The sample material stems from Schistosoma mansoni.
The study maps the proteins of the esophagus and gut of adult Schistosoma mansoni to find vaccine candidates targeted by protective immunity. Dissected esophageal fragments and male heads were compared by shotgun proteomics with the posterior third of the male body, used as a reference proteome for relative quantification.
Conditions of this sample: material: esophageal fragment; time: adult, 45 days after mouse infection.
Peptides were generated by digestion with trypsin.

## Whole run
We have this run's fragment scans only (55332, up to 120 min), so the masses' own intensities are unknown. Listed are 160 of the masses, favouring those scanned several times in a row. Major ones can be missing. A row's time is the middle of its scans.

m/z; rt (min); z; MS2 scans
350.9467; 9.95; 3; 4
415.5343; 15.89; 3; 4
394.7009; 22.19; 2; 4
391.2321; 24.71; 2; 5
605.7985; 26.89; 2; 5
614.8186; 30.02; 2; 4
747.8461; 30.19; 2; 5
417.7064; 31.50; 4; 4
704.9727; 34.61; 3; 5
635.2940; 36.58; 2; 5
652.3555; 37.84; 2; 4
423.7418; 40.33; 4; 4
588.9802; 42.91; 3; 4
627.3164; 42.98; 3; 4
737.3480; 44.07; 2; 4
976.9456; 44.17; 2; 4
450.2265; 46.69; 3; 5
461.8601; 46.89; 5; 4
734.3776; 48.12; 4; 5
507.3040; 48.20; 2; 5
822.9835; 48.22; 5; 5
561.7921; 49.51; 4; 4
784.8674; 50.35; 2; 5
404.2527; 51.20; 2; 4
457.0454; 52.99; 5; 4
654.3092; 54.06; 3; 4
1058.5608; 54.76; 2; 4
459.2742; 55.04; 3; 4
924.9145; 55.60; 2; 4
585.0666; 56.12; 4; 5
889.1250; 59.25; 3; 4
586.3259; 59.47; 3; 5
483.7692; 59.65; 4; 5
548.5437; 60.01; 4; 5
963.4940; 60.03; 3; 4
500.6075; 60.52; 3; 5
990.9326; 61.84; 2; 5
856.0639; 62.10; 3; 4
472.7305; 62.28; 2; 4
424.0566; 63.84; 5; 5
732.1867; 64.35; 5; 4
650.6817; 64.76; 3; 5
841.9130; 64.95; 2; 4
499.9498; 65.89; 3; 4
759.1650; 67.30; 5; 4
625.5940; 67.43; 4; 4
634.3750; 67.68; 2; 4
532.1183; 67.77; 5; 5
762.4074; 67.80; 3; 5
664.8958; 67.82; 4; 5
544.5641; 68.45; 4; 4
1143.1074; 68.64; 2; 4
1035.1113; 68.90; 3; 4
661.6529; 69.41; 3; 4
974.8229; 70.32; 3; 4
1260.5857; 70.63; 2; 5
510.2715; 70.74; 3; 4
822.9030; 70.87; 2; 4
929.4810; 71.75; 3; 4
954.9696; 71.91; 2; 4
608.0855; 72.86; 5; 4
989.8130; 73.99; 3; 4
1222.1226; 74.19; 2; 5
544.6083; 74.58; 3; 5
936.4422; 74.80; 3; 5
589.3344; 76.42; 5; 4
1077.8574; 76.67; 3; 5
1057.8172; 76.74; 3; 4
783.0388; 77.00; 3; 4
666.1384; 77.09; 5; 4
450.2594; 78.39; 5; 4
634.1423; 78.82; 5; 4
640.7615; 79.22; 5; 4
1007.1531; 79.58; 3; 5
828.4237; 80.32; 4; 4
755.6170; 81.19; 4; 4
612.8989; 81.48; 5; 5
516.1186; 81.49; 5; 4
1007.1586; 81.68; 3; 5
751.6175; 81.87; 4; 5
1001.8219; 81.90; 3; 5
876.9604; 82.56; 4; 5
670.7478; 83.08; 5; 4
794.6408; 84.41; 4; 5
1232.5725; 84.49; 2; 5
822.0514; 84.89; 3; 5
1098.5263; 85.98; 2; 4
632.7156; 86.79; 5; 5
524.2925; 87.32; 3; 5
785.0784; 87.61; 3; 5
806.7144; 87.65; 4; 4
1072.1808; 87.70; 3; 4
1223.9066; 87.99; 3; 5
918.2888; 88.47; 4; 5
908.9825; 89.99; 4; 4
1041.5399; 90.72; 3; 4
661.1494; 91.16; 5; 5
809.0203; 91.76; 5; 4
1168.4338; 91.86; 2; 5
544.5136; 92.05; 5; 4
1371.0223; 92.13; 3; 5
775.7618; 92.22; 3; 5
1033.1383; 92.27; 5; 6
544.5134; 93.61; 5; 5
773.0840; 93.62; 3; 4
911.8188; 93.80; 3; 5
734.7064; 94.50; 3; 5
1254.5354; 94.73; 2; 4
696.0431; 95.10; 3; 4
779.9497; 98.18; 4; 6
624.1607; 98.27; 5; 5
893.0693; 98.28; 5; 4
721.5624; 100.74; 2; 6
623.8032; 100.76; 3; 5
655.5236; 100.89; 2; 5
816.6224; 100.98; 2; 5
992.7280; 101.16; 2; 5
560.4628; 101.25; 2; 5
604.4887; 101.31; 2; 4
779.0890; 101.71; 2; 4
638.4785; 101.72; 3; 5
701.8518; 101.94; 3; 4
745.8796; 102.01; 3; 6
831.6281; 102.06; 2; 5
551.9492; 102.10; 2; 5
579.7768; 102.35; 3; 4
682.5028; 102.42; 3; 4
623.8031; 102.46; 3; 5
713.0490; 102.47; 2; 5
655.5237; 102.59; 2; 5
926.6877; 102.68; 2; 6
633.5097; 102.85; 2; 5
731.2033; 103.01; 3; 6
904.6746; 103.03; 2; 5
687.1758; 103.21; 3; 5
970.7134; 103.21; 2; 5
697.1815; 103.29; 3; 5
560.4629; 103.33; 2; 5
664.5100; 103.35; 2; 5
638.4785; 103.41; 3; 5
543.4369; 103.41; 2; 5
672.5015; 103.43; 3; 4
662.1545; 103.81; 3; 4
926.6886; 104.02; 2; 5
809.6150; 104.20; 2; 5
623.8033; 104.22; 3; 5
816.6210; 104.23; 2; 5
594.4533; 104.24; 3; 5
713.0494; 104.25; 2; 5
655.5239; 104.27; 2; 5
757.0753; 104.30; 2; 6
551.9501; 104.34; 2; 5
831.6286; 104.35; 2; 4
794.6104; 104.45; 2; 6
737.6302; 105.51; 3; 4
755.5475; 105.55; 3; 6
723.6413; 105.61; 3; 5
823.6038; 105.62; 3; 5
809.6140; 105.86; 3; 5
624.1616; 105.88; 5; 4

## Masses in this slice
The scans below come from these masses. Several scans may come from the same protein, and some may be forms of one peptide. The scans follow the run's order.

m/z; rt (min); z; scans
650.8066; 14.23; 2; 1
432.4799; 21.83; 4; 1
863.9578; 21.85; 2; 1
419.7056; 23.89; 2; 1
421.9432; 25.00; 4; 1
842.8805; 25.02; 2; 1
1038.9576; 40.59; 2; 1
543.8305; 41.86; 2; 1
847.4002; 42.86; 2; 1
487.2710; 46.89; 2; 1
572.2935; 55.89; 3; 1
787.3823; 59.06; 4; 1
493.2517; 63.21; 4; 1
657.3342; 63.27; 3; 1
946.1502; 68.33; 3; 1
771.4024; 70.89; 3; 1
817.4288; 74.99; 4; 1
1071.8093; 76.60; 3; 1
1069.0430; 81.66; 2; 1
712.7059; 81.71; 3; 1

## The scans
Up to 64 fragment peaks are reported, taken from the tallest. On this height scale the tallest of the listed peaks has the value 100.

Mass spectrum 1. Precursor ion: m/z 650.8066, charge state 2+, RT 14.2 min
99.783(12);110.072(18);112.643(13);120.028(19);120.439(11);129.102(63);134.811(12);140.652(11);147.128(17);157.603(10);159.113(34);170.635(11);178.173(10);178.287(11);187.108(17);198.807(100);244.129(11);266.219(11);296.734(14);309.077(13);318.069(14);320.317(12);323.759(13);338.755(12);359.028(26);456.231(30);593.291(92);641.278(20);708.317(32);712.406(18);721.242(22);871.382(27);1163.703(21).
Annotation: 110.07 (immonium H) | 159.11 (a2) | 187.11 (b2) | 456.23 (y4) | 593.29 (b5) | 708.32 (b6) | 871.38 (y7)
Sequence: SVDKYDHHGSR
Confidence in the match: 99%
Not ruled out: none
Source protein: Putative RNA-binding protein (G4VIC8)

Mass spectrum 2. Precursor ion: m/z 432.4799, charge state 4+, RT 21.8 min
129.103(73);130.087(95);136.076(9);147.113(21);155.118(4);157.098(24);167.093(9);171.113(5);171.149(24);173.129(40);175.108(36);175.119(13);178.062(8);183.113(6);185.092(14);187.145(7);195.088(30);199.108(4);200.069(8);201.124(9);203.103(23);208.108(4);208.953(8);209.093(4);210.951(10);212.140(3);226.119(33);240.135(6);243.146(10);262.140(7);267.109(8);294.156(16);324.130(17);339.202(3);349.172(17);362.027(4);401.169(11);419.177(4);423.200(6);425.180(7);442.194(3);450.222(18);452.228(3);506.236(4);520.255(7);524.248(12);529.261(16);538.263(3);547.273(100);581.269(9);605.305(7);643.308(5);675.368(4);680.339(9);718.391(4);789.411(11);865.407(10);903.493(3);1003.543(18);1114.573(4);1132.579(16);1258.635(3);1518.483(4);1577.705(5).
Annotation: 129.10 (y1-H2O) | 130.09 (y1-NH3) | 147.11 (y1) | 157.10 (internal VG) | 167.09 (internal GH-CO) | 171.11 (internal PT-CO) | 173.13 (internal TV-CO) | 175.11 (a2) | 183.11 (internal TV-H2O) | 185.09 (b2-H2O) | 195.09 (internal GH) | 199.11 (internal PT) | 201.12 (internal TV) | 203.10 (b2) | 243.15 (internal NK) | 262.14 (y2) | 267.11 (internal HE) | 294.16 (internal VGH) | 324.13 (internal GHE) | 349.17 (y3) | 401.17 (internal PTSD) | 423.20 (internal VGHE) | 425.18 (internal GHET) | 450.22 (y4) | 529.26 (y5-H2O) | 547.27 (y5) | 675.37 (y6) | 789.41 (y7) | 1003.54 (y9) | 1114.57 (y10-H2O) | 1132.58 (y10)
Sequence: TTVVGHETINKPTSDK
Confidence in the match: 99%
Not ruled out: none
Source protein: Proline--tRNA ligase (A0A3Q0KMZ1)

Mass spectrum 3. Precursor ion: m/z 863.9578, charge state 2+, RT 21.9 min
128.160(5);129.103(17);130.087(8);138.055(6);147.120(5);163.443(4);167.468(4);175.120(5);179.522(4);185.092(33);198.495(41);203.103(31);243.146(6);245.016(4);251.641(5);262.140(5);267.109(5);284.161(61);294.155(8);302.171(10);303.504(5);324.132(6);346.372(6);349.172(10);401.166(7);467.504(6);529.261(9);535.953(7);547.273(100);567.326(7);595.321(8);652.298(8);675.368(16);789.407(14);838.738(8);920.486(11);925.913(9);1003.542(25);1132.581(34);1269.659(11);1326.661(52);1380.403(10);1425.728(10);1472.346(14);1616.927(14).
The same neutral mass as scan 2, at another charge and at about the same time. The peaks in common include that scan's b2, y2, y3, y5, y6, y7, y9 and y10.
Annotation: 129.10 (y1-H2O) | 130.09 (y1-NH3) | 185.09 (b2-H2O) | 203.10 (b2) | 243.15 (internal NK) | 262.14 (y2) | 267.11 (internal HE) | 284.16 (b3-H2O) | 294.16 (internal VGH) | 302.17 (b3) | 324.13 (internal GHE) | 349.17 (y3) | 401.17 (internal PTSD) | 529.26 (y5-H2O) | 547.27 (y5) | 567.33 (a6) | 595.32 (b6) | 675.37 (y6) | 789.41 (y7) | 920.49 (b9-H2O) | 1003.54 (y9) | 1132.58 (y10) | 1326.66 (y12) | 1425.73 (y13)
Sequence: TTVVGHETINKPTSDK
Confidence in the match: 90%
Not ruled out: none
Source protein: Proline--tRNA ligase (A0A3Q0KMZ1)

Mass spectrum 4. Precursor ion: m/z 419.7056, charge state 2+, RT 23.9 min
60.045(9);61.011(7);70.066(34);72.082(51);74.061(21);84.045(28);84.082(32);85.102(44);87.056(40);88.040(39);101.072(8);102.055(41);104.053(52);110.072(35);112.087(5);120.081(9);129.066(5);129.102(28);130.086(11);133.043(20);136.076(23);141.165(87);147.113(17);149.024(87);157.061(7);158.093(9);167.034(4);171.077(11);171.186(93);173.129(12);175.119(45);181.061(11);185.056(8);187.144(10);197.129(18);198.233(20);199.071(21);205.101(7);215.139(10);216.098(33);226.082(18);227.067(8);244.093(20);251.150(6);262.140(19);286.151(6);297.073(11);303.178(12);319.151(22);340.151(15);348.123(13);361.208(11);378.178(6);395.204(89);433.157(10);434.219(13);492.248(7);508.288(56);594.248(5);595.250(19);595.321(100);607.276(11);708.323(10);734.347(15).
Annotation: 60.05 (immonium S) | 84.05 (immonium E-H2O) | 87.06 (a1) | 102.06 (immonium E) | 112.09 (immonium R-NH3) | 136.08 (immonium Y) | 158.09 (y1-NH3) | 175.12 (y1) | 216.10 (a2) | 226.08 (b2-H2O) | 227.07 (b2-NH3) | 244.09 (b2) | 378.18 (y3-NH3) | 395.20 (y3) | 508.29 (y4) | 595.32 (y5)
Sequence: NESLGYR
Confidence in the match: 98%
Not ruled out: none
Source protein: Proline--tRNA ligase (A0A3Q0KMZ1)

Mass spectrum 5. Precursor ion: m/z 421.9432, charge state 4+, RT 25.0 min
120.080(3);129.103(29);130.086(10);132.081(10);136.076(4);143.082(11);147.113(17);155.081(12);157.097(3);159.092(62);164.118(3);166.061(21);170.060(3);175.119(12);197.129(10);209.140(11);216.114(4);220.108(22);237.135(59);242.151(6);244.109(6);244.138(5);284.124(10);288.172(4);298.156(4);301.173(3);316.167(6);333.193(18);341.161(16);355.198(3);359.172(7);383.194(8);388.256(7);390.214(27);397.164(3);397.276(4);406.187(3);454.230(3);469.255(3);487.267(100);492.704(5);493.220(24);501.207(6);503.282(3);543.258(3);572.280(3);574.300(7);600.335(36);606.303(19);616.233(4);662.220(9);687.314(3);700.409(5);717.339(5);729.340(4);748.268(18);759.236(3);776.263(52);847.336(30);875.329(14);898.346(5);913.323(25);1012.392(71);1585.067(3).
Annotation: 129.10 (y1-H2O) | 130.09 (y1-NH3) | 147.11 (y1) | 155.08 (internal PG) | 159.09 (immonium W) | 209.14 (a2) | 216.11 (internal GW-CO) | 237.14 (b2) | 244.11 (internal GW) | 244.14 (y4(2+)) | 316.17 (y2-NH3) | 333.19 (y2) | 341.16 (internal PGW) | 390.21 (y3) | 397.16 (b3) | 469.26 (y4-H2O) | 487.27 (y4) | 501.21 (internal DRDN) | 574.30 (y5) | 898.35 (b7) | 1012.39 (b8)
Sequence: VHC[Carbamidomethyl]DDRDNVSPGWK
Confidence in the match: 99%
Not ruled out: none
Source protein: Proline--tRNA ligase (A0A3Q0KMZ1)
Probably co-isolated: AAVPDAVAK, 2+, precursor 421.24. Ions: 143.08 (b2) | 242.15 (b3) | 388.26 (y4) | 454.23 (b5) | 503.28 (y5) | 600.34 (y6)

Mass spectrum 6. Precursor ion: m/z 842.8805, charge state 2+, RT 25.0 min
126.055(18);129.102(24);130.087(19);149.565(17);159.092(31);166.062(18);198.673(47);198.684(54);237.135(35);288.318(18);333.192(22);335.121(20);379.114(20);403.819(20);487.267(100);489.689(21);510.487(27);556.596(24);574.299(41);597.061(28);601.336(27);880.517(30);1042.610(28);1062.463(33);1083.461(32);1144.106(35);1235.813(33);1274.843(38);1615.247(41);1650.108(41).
Same neutral mass as scan 5, at another charge and at about the same time. The peaks in common include that scan's b2, y2, y4 and y5.
Annotation: 129.10 (y1-H2O) | 130.09 (y1-NH3) | 159.09 (immonium W) | 237.14 (b2) | 333.19 (y2) | 487.27 (y4) | 574.30 (y5)
Sequence: VHC[Carbamidomethyl]DDRDNVSPGWK
Confidence in the match: 90%
Not ruled out: none
Source protein: Proline--tRNA ligase (A0A3Q0KMZ1)

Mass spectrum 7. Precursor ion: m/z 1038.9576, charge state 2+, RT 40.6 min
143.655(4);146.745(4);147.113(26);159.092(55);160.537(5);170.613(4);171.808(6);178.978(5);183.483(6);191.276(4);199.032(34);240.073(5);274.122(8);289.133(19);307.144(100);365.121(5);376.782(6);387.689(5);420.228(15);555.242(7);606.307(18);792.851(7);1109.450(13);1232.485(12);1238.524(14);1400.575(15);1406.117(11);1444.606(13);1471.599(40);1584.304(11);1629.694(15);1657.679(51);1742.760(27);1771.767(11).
Annotation: 147.11 (y1) | 159.09 (immonium W) | 274.12 (internal IC[Carbamidomethyl]) | 289.13 (y2-H2O) | 307.14 (y2) | 420.23 (y3) | 606.31 (y4) | 1109.45 (b9) | 1400.58 (b11) | 1471.60 (b12) | 1629.69 (a13) | 1657.68 (b13) | 1742.76 (y13-NH3)
Sequence: TSEYNDRNEQYAWIC[Carbamidomethyl]K
Confidence in the match: 90%
Not ruled out: none
Source protein: Proline--tRNA ligase (A0A3Q0KMZ1)

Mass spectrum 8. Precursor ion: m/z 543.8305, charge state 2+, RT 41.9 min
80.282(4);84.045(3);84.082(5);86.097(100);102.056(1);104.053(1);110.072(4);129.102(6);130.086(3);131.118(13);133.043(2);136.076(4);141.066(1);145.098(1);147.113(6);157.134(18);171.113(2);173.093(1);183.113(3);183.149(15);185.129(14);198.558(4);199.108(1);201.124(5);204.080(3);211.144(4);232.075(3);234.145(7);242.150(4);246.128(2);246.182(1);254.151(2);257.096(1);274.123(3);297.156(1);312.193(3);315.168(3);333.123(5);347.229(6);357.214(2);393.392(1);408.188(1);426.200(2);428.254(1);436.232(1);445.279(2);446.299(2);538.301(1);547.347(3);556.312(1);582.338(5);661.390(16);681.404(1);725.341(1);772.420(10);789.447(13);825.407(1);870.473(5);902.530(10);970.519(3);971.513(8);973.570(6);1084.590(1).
Annotation: 84.05 (immonium Q-NH3) | 84.08 (immonium K-NH3) | 86.10 (immonium L/I) | 129.10 (y1-H2O) | 130.09 (y1-NH3) | 147.11 (y1) | 157.13 (a2) | 183.11 (internal TV-H2O) | 185.13 (b2) | 201.12 (internal TV) | 234.15 (y2) | 242.15 (internal LQ) | 297.16 (internal NTV-H2O) | 315.17 (internal NTV) | 347.23 (y3) | 428.25 (internal NTVL) | 446.30 (y4) | 547.35 (y5) | 661.39 (y6) | 772.42 (y7-NH3) | 789.45 (y7) | 902.53 (y8) | 973.57 (y9)
Sequence: LALQNTVLSK
Confidence in the match: 99%
Not ruled out: none
Source protein: Proline--tRNA ligase (A0A3Q0KMZ1)
Probably co-isolated: IC[Carbamidomethyl]ATPITGMVHAQVK, 3+, precursor 542.62. Ions: 246.18 (y2) | 274.12 (b2) | 445.28 (y4) | 582.34 (y5) | 681.40 (y6) | 970.52 (y9)

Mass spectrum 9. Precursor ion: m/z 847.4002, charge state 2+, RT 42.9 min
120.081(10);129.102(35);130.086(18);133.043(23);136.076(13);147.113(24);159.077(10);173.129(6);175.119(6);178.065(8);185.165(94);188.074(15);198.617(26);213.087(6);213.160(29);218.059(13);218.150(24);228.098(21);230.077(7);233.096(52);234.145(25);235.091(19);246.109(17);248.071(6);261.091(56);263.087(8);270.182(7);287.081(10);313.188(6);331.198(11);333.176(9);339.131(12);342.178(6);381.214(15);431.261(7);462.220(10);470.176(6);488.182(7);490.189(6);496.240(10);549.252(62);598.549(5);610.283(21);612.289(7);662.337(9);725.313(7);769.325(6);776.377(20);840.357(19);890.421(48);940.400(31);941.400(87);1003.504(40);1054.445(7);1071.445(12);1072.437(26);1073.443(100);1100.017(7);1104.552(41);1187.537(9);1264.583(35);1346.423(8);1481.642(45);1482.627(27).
Annotation: 129.10 (y1-H2O) | 130.09 (y1-NH3) | 133.04 (immonium C(cam)) | 147.11 (y1) | 185.17 (a2) | 213.16 (b2) | 218.15 (y2) | 270.18 (b3) | 333.18 (y3) | 342.18 (internal LNN) | 462.22 (y4) | 549.25 (y5) | 662.34 (y6) | 776.38 (y7) | 890.42 (y8) | 1003.50 (y9) | 1104.55 (y10) | 1264.58 (y11) | 1481.64 (y13)
Sequence: VIGC[Carbamidomethyl]C[Carbamidomethyl]TLNNISEDAK
Confidence in the match: 99%
Not ruled out: none
Source protein: Guanine nucleotide-binding protein G(s) subunit alpha (P30669)

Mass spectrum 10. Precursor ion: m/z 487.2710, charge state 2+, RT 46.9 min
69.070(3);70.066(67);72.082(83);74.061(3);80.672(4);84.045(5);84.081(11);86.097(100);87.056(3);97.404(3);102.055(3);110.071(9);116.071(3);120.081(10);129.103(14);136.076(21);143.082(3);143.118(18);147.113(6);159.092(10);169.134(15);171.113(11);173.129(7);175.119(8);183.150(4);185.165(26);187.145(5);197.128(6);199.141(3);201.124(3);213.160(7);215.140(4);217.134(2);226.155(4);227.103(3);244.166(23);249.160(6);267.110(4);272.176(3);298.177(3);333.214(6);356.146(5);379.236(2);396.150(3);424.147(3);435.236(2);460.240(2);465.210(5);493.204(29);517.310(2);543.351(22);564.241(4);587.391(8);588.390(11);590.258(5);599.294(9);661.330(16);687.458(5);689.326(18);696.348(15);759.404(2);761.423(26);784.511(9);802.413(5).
Annotation: 70.07 (immonium P) | 74.06 (immonium T) | 84.08 (immonium K-NH3) | 86.10 (immonium L/I) | 129.10 (y1-H2O) | 147.11 (y1) | 159.09 (immonium W) | 187.15 (a2) | 197.13 (b2-H2O) | 215.14 (b2) | 226.16 (y2-H2O) | 244.17 (y2) | 460.24 (y4) | 759.40 (y6)
Sequence: ITWLTDPK
Confidence in the match: 98%
Not ruled out: none
Source protein: Proline--tRNA ligase (A0A3Q0KMZ1)

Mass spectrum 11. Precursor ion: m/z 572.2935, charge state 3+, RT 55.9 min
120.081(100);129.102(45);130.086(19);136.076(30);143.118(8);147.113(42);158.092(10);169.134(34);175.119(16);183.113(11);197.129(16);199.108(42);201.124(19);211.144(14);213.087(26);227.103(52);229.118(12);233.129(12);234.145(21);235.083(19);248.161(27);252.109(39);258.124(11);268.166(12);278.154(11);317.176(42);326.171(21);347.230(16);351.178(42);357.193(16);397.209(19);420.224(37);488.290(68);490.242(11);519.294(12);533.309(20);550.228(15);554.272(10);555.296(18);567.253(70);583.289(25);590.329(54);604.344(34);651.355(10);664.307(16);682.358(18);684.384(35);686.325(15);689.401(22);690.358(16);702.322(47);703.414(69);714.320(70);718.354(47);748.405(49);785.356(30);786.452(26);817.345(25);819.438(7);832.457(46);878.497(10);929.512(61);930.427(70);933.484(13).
Annotation: 120.08 (immonium F) | 129.10 (y1-H2O) | 130.09 (y1-NH3) | 147.11 (y1) | 235.08 (b2-NH3) | 248.16 (y2) | 252.11 (b2) | 326.17 (internal PEV) | 347.23 (y3) | 351.18 (b3) | 357.19 (internal VAW) | 397.21 (internal APEV) | 533.31 (y4) | 550.23 (b5-NH3) | 567.25 (b5) | 583.29 (internal PEVAW) | 604.34 (y5) | 682.36 (internal PEVAWV) | 686.33 (a6) | 703.41 (y6) | 714.32 (b6) | 785.36 (b7) | 832.46 (y7) | 929.51 (y8)
Sequence: NHVTDFAPEVAWVTK picked at isotope +1
Confidence in the match: 99%
Not ruled out: none
Source protein: Proline--tRNA ligase (A0A3Q0KMZ1)

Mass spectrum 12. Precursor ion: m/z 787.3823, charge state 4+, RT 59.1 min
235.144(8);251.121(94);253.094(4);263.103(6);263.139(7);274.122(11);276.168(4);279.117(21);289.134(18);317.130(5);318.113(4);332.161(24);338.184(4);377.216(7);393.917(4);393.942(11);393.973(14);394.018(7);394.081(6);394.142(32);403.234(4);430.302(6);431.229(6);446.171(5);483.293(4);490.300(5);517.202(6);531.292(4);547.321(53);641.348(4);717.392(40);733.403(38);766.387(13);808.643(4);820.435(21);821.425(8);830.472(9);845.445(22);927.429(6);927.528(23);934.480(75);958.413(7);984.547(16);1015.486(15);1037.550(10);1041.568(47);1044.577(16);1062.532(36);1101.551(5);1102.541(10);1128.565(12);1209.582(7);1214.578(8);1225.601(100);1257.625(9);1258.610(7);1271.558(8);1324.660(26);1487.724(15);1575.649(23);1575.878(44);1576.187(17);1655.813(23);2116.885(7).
Annotation: 235.14 (internal YV-CO) | 251.12 (a2) | 253.09 (internal DH) | 263.10 (internal FD) | 263.14 (internal YV) | 274.12 (internal SW) | 276.17 (y2) | 279.12 (b2) | 332.16 (internal PAY) | 377.22 (y3) | 394.14 (b3) | 431.23 (internal PAYV) | 483.29 (internal PVTGK) | 490.30 (y4) | 517.20 (internal TYDH) | 547.32 (y5) | 733.40 (y6) | 820.44 (y7) | 934.48 (y8) | 1062.53 (y9) | 1225.60 (y10) | 1324.66 (y11) | 1487.72 (y12) | 1655.81 (y14)
Sequence: MFDVTYDHPVTGKPAYVYQNSWGLTTR
Confidence in the match: 99%
Not ruled out: none
Source protein: Proline--tRNA ligase (A0A3Q0KMZ1)
Probably co-isolated: ITGENDGGDVAGSFGGPISVNELR, 3+, precursor 787.72. Ions: 531.29 (y4) | 717.39 (y6) | 830.47 (y7) | 927.53 (y8) | 958.41 (b10) | 984.55 (y9) | 1041.57 (y10)

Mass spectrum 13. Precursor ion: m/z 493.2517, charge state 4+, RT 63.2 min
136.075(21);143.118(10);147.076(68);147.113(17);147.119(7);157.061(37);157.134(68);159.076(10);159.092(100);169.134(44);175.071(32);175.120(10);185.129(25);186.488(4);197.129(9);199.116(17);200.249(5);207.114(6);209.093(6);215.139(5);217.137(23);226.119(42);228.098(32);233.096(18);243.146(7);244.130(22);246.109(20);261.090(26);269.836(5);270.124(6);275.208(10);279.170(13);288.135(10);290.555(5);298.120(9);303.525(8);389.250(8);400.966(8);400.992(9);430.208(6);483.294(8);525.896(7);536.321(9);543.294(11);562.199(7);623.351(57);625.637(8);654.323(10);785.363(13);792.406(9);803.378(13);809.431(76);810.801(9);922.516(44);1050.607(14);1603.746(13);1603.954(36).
Annotation: 147.08 (a2) | 147.11 (y1) | 157.06 (b2-H2O) | 157.13 (internal AL-CO) | 159.08 (internal SA) | 159.09 (immonium W) | 175.07 (b2) | 185.13 (internal AL) | 228.10 (b3-H2O) | 233.10 (internal ME-CO) | 243.15 (internal NK) | 244.13 (internal DK) | 246.11 (b3) | 261.09 (internal ME) | 275.21 (y2) | 389.25 (y3) | 430.21 (internal WDK) | 536.32 (y4) | 543.29 (internal WDKI) | 562.20 (internal MEWD) | 623.35 (y5) | 792.41 (y6-NH3) | 809.43 (y6) | 922.52 (y7) | 1050.61 (y8)
Sequence: SSALMEWDKIWSFNKK
Confidence in the match: 99%
Not ruled out: none
Source protein: Proline--tRNA ligase (A0A3Q0KMZ1)

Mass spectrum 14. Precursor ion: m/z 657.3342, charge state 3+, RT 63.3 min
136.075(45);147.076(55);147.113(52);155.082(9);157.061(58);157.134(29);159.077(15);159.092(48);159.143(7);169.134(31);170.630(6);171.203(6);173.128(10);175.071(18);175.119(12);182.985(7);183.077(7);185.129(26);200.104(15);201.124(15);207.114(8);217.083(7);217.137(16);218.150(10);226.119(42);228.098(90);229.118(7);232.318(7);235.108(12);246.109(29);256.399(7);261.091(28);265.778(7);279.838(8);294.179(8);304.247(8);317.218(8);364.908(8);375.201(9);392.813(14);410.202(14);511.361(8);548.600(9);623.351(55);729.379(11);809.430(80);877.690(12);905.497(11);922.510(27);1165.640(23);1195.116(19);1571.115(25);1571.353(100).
Same neutral mass as scan 13, at another charge and at about the same time. Recurring here: scan 13's b2, b3, y1, y5, y6 and y7.
Annotation: 147.08 (a2) | 147.11 (y1) | 157.06 (b2-H2O) | 157.13 (internal AL-CO) | 159.08 (internal SA) | 159.09 (immonium W) | 175.07 (b2) | 185.13 (internal AL) | 207.11 (internal SF-CO) | 228.10 (b3-H2O) | 235.11 (internal SF) | 246.11 (b3) | 261.09 (internal ME) | 623.35 (y5) | 809.43 (y6) | 922.51 (y7) | 1165.64 (y9)
Sequence: SSALMEWDKIWSFNKK
Confidence in the match: 90%
Not ruled out: none
Source protein: Proline--tRNA ligase (A0A3Q0KMZ1)

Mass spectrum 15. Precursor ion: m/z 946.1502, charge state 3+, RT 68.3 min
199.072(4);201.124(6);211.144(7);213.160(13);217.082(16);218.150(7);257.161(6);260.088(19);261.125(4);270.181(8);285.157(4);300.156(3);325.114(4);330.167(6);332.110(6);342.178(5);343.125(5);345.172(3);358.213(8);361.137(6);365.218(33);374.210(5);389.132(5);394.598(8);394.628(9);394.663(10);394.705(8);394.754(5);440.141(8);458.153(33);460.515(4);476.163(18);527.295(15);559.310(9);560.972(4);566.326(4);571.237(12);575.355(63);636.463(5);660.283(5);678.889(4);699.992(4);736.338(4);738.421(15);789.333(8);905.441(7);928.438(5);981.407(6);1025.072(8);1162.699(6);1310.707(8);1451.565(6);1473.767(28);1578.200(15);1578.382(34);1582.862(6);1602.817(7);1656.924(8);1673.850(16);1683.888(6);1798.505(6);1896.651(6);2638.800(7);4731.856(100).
Annotation: 201.12 (y2-NH3) | 218.15 (y2) | 260.09 (b3) | 300.16 (internal DLA) | 330.17 (internal TDL) | 332.11 (internal DTD) | 343.13 (b4-H2O) | 358.21 (internal PIF) | 361.14 (b4) | 365.22 (y3) | 374.21 (internal YPI) | 389.13 (internal GDTD) | 458.15 (b5-H2O) | 476.16 (b5) | 571.24 (b6-H2O) | 575.36 (y5) | 660.28 (b7) | 738.42 (y6) | 789.33 (b8)
Sequence: SGDTDLAEPIAIRPTSETIMYPIFAK
Confidence in the match: 90%
Not ruled out: none
Source protein: Proline--tRNA ligase (A0A3Q0KMZ1)

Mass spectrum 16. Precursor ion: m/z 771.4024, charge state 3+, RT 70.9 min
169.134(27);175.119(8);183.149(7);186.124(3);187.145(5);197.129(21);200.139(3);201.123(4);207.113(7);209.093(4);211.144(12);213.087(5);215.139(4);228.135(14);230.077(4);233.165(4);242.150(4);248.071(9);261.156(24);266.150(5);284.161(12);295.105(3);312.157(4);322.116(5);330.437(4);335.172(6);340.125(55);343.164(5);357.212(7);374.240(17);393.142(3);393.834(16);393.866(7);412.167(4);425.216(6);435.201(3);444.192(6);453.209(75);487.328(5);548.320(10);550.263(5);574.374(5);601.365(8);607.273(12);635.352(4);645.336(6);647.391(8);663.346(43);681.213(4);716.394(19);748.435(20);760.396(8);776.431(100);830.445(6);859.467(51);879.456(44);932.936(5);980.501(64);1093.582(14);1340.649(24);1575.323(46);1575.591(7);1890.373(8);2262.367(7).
Annotation: 169.13 (internal PV-CO) | 183.15 (internal LP-CO) | 187.15 (internal LT-CO) | 197.13 (internal PV) | 200.14 (internal NL-CO) | 211.14 (internal LP) | 215.14 (internal LT) | 228.14 (internal NL) | 230.08 (internal DN) | 248.07 (internal SC[Carbamidomethyl]) | 261.16 (y2) | 266.15 (internal PVS-H2O) | 284.16 (internal PVS) | 322.12 (b3-H2O) | 340.13 (b3) | 343.16 (internal DNL) | 357.21 (y3-NH3) | 374.24 (y3) | 393.14 (internal YDN) | 425.22 (a4) | 435.20 (b4-H2O) | 444.19 (internal PVSC[Carbamidomethyl]) | 453.21 (b4) | 487.33 (y4) | 550.26 (b5) | 601.37 (y5) | 635.35 (a6) | 645.34 (b6-H2O) | 663.35 (b6) | 716.39 (y6) | 748.44 (a7) | 776.43 (b7) | 879.46 (y7) | 980.50 (y8) | 1093.58 (y9) | 1340.65 (y11)
Sequence: DSHLPLIPVSC[Carbamidomethyl]LTYDNLLNK
Confidence in the match: 99%
Not ruled out: none
Source protein: Proline--tRNA ligase (A0A3Q0KMZ1)

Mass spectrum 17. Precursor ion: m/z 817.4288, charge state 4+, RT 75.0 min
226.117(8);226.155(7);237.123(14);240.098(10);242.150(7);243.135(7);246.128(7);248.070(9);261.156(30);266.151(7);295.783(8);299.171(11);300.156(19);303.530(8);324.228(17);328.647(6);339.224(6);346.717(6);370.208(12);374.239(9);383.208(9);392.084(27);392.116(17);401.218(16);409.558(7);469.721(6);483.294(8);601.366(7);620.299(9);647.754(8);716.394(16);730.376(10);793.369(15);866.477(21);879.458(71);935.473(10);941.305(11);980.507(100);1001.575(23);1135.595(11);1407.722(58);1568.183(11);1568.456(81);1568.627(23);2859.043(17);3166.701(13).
Compared with scan 16, this peptide measures about 954.50 Da heavier. Shared peaks include that scan's y2, y3, y5, y6, y7 and y8. Shifted by that mass: scan 16's b4 to 1407.72 (b12 here).
Annotation: 226.16 (internal PK) | 248.07 (internal SC[Carbamidomethyl]) | 261.16 (y2) | 324.23 (internal LPL) | 374.24 (y3) | 383.21 (b3-H2O) | 401.22 (b3) | 601.37 (y5) | 716.39 (y6) | 730.38 (b6) | 879.46 (y7) | 980.51 (y8) | 1135.60 (b20-NH3(2+)) | 1407.72 (b12)
Sequence: ITWLTDPKDSHLPLIPVSC[Carbamidomethyl]LTYDNLLNK
Confidence in the match: 90%
Not ruled out: none
Source protein: Proline--tRNA ligase (A0A3Q0KMZ1)

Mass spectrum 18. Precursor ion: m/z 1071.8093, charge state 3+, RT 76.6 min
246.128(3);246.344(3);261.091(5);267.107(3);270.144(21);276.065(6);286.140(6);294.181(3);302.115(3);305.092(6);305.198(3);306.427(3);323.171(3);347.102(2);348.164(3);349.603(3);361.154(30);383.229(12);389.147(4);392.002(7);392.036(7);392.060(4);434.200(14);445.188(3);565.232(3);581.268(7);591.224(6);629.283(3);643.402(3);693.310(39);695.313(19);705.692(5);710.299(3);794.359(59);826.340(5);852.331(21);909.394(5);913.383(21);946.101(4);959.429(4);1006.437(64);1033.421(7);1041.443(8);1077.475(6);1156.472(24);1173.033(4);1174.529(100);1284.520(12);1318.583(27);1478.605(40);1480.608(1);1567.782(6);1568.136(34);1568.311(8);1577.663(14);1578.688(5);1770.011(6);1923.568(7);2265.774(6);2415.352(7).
Annotation: 276.07 (internal C[Carbamidomethyl]D) | 305.09 (internal C[Carbamidomethyl]GS) | 347.10 (internal AC[Carbamidomethyl]D) | 361.15 (b3) | 591.22 (internal PFAC[Carbamidomethyl]D) | 693.31 (y5) | 794.36 (y6) | 909.39 (y7) | 1006.44 (y8) | 1077.48 (y9) | 1174.53 (y10) | 1318.58 (y12) | 1478.61 (y13) | 1577.66 (y14)
Sequence: SLC[Carbamidomethyl]IPFAC[Carbamidomethyl]DFNPTLVC[Carbamidomethyl]GSPAPDTPC[Carbamidomethyl]FNR
Confidence in the match: 90%
Not ruled out: none
Source protein: Proline--tRNA ligase (A0A3Q0KMZ1)

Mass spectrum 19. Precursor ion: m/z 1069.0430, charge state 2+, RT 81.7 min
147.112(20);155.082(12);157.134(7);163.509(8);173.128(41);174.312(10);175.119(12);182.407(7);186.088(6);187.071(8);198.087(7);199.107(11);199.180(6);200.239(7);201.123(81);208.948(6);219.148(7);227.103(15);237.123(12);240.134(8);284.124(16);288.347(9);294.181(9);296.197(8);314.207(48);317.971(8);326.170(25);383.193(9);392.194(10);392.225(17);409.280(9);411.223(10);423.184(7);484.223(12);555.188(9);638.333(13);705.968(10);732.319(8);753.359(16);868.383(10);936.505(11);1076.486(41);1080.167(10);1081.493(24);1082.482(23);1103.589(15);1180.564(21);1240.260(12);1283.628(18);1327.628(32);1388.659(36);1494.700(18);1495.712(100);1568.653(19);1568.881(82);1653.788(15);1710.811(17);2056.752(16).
Annotation: none
Sequence: unassigned

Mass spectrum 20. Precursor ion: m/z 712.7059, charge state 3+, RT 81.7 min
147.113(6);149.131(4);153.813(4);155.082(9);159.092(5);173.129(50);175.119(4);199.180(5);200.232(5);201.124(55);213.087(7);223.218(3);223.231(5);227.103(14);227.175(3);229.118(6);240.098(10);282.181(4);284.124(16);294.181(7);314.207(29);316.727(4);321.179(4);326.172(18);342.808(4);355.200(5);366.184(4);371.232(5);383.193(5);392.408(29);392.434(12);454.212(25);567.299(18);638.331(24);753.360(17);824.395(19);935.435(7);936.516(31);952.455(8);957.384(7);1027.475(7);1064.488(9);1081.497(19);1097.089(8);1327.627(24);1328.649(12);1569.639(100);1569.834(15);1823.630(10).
Annotation: 147.11 (y1) | 155.08 (internal GP) | 173.13 (a2) | 199.18 (internal IL-CO) | 201.12 (b2) | 227.10 (internal PE) | 227.18 (internal IL) | 229.12 (internal EV) | 284.12 (internal GPE) | 294.18 (y2) | 314.21 (b3) | 326.17 (internal PEV) | 383.19 (internal GPEV) | 454.21 (y3) | 567.30 (y4) | 638.33 (y5) | 753.36 (y6) | 824.40 (y7) | 935.44 (y8-NH3) | 952.46 (y8) | 1081.50 (y9) | 1327.63 (y11)
Sequence: SILLGPEVFVEQADALC[Carbamidomethyl]FK
Confidence in the match: 99%
Not ruled out: none
Source protein: Proline--tRNA ligase (A0A3Q0KMZ1)

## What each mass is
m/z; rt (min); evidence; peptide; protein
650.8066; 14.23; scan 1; SVDKYDHHGSR; Putative RNA-binding protein (G4VIC8)
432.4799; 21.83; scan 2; TTVVGHETINKPTSDK; Proline--tRNA ligase (A0A3Q0KMZ1)
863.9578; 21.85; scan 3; TTVVGHETINKPTSDK; Proline--tRNA ligase (A0A3Q0KMZ1)
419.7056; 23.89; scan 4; NESLGYR; Proline--tRNA ligase (A0A3Q0KMZ1)
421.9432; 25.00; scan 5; VHC[Carbamidomethyl]DDRDNVSPGWK; Proline--tRNA ligase (A0A3Q0KMZ1)
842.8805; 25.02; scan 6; VHC[Carbamidomethyl]DDRDNVSPGWK; Proline--tRNA ligase (A0A3Q0KMZ1)
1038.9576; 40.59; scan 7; TSEYNDRNEQYAWIC[Carbamidomethyl]K; Proline--tRNA ligase (A0A3Q0KMZ1)
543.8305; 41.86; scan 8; LALQNTVLSK; Proline--tRNA ligase (A0A3Q0KMZ1)
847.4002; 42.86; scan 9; VIGC[Carbamidomethyl]C[Carbamidomethyl]TLNNISEDAK; Guanine nucleotide-binding protein G(s) subunit alpha (P30669)
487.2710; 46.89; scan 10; ITWLTDPK; Proline--tRNA ligase (A0A3Q0KMZ1)
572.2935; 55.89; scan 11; NHVTDFAPEVAWVTK picked at isotope +1; Proline--tRNA ligase (A0A3Q0KMZ1)
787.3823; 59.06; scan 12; MFDVTYDHPVTGKPAYVYQNSWGLTTR; Proline--tRNA ligase (A0A3Q0KMZ1)
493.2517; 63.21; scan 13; SSALMEWDKIWSFNKK; Proline--tRNA ligase (A0A3Q0KMZ1)
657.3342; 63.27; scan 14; SSALMEWDKIWSFNKK; Proline--tRNA ligase (A0A3Q0KMZ1)
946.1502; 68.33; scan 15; SGDTDLAEPIAIRPTSETIMYPIFAK; Proline--tRNA ligase (A0A3Q0KMZ1)
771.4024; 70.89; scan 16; DSHLPLIPVSC[Carbamidomethyl]LTYDNLLNK; Proline--tRNA ligase (A0A3Q0KMZ1)
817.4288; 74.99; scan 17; ITWLTDPKDSHLPLIPVSC[Carbamidomethyl]LTYDNLLNK; Proline--tRNA ligase (A0A3Q0KMZ1)
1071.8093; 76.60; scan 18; SLC[Carbamidomethyl]IPFAC[Carbamidomethyl]DFNPTLVC[Carbamidomethyl]GSPAPDTPC[Carbamidomethyl]FNR; Proline--tRNA ligase (A0A3Q0KMZ1)
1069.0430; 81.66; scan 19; unassigned; -
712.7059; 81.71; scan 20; SILLGPEVFVEQADALC[Carbamidomethyl]FK; Proline--tRNA ligase (A0A3Q0KMZ1)

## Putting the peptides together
- Scans 2, 3, 4, 5, 6, 7, 8, 10, 11, 12, 13, 14, 15, 16, 17, 18 and 20: 14 peptides of Proline--tRNA ligase (A0A3Q0KMZ1). These scans cover residues 380-395, 410-419, 467-482, 532-557, 602-629, 775-790, 915-955, 1074-1100, 1165-1178 and 1302-1329 of its 1346 residues.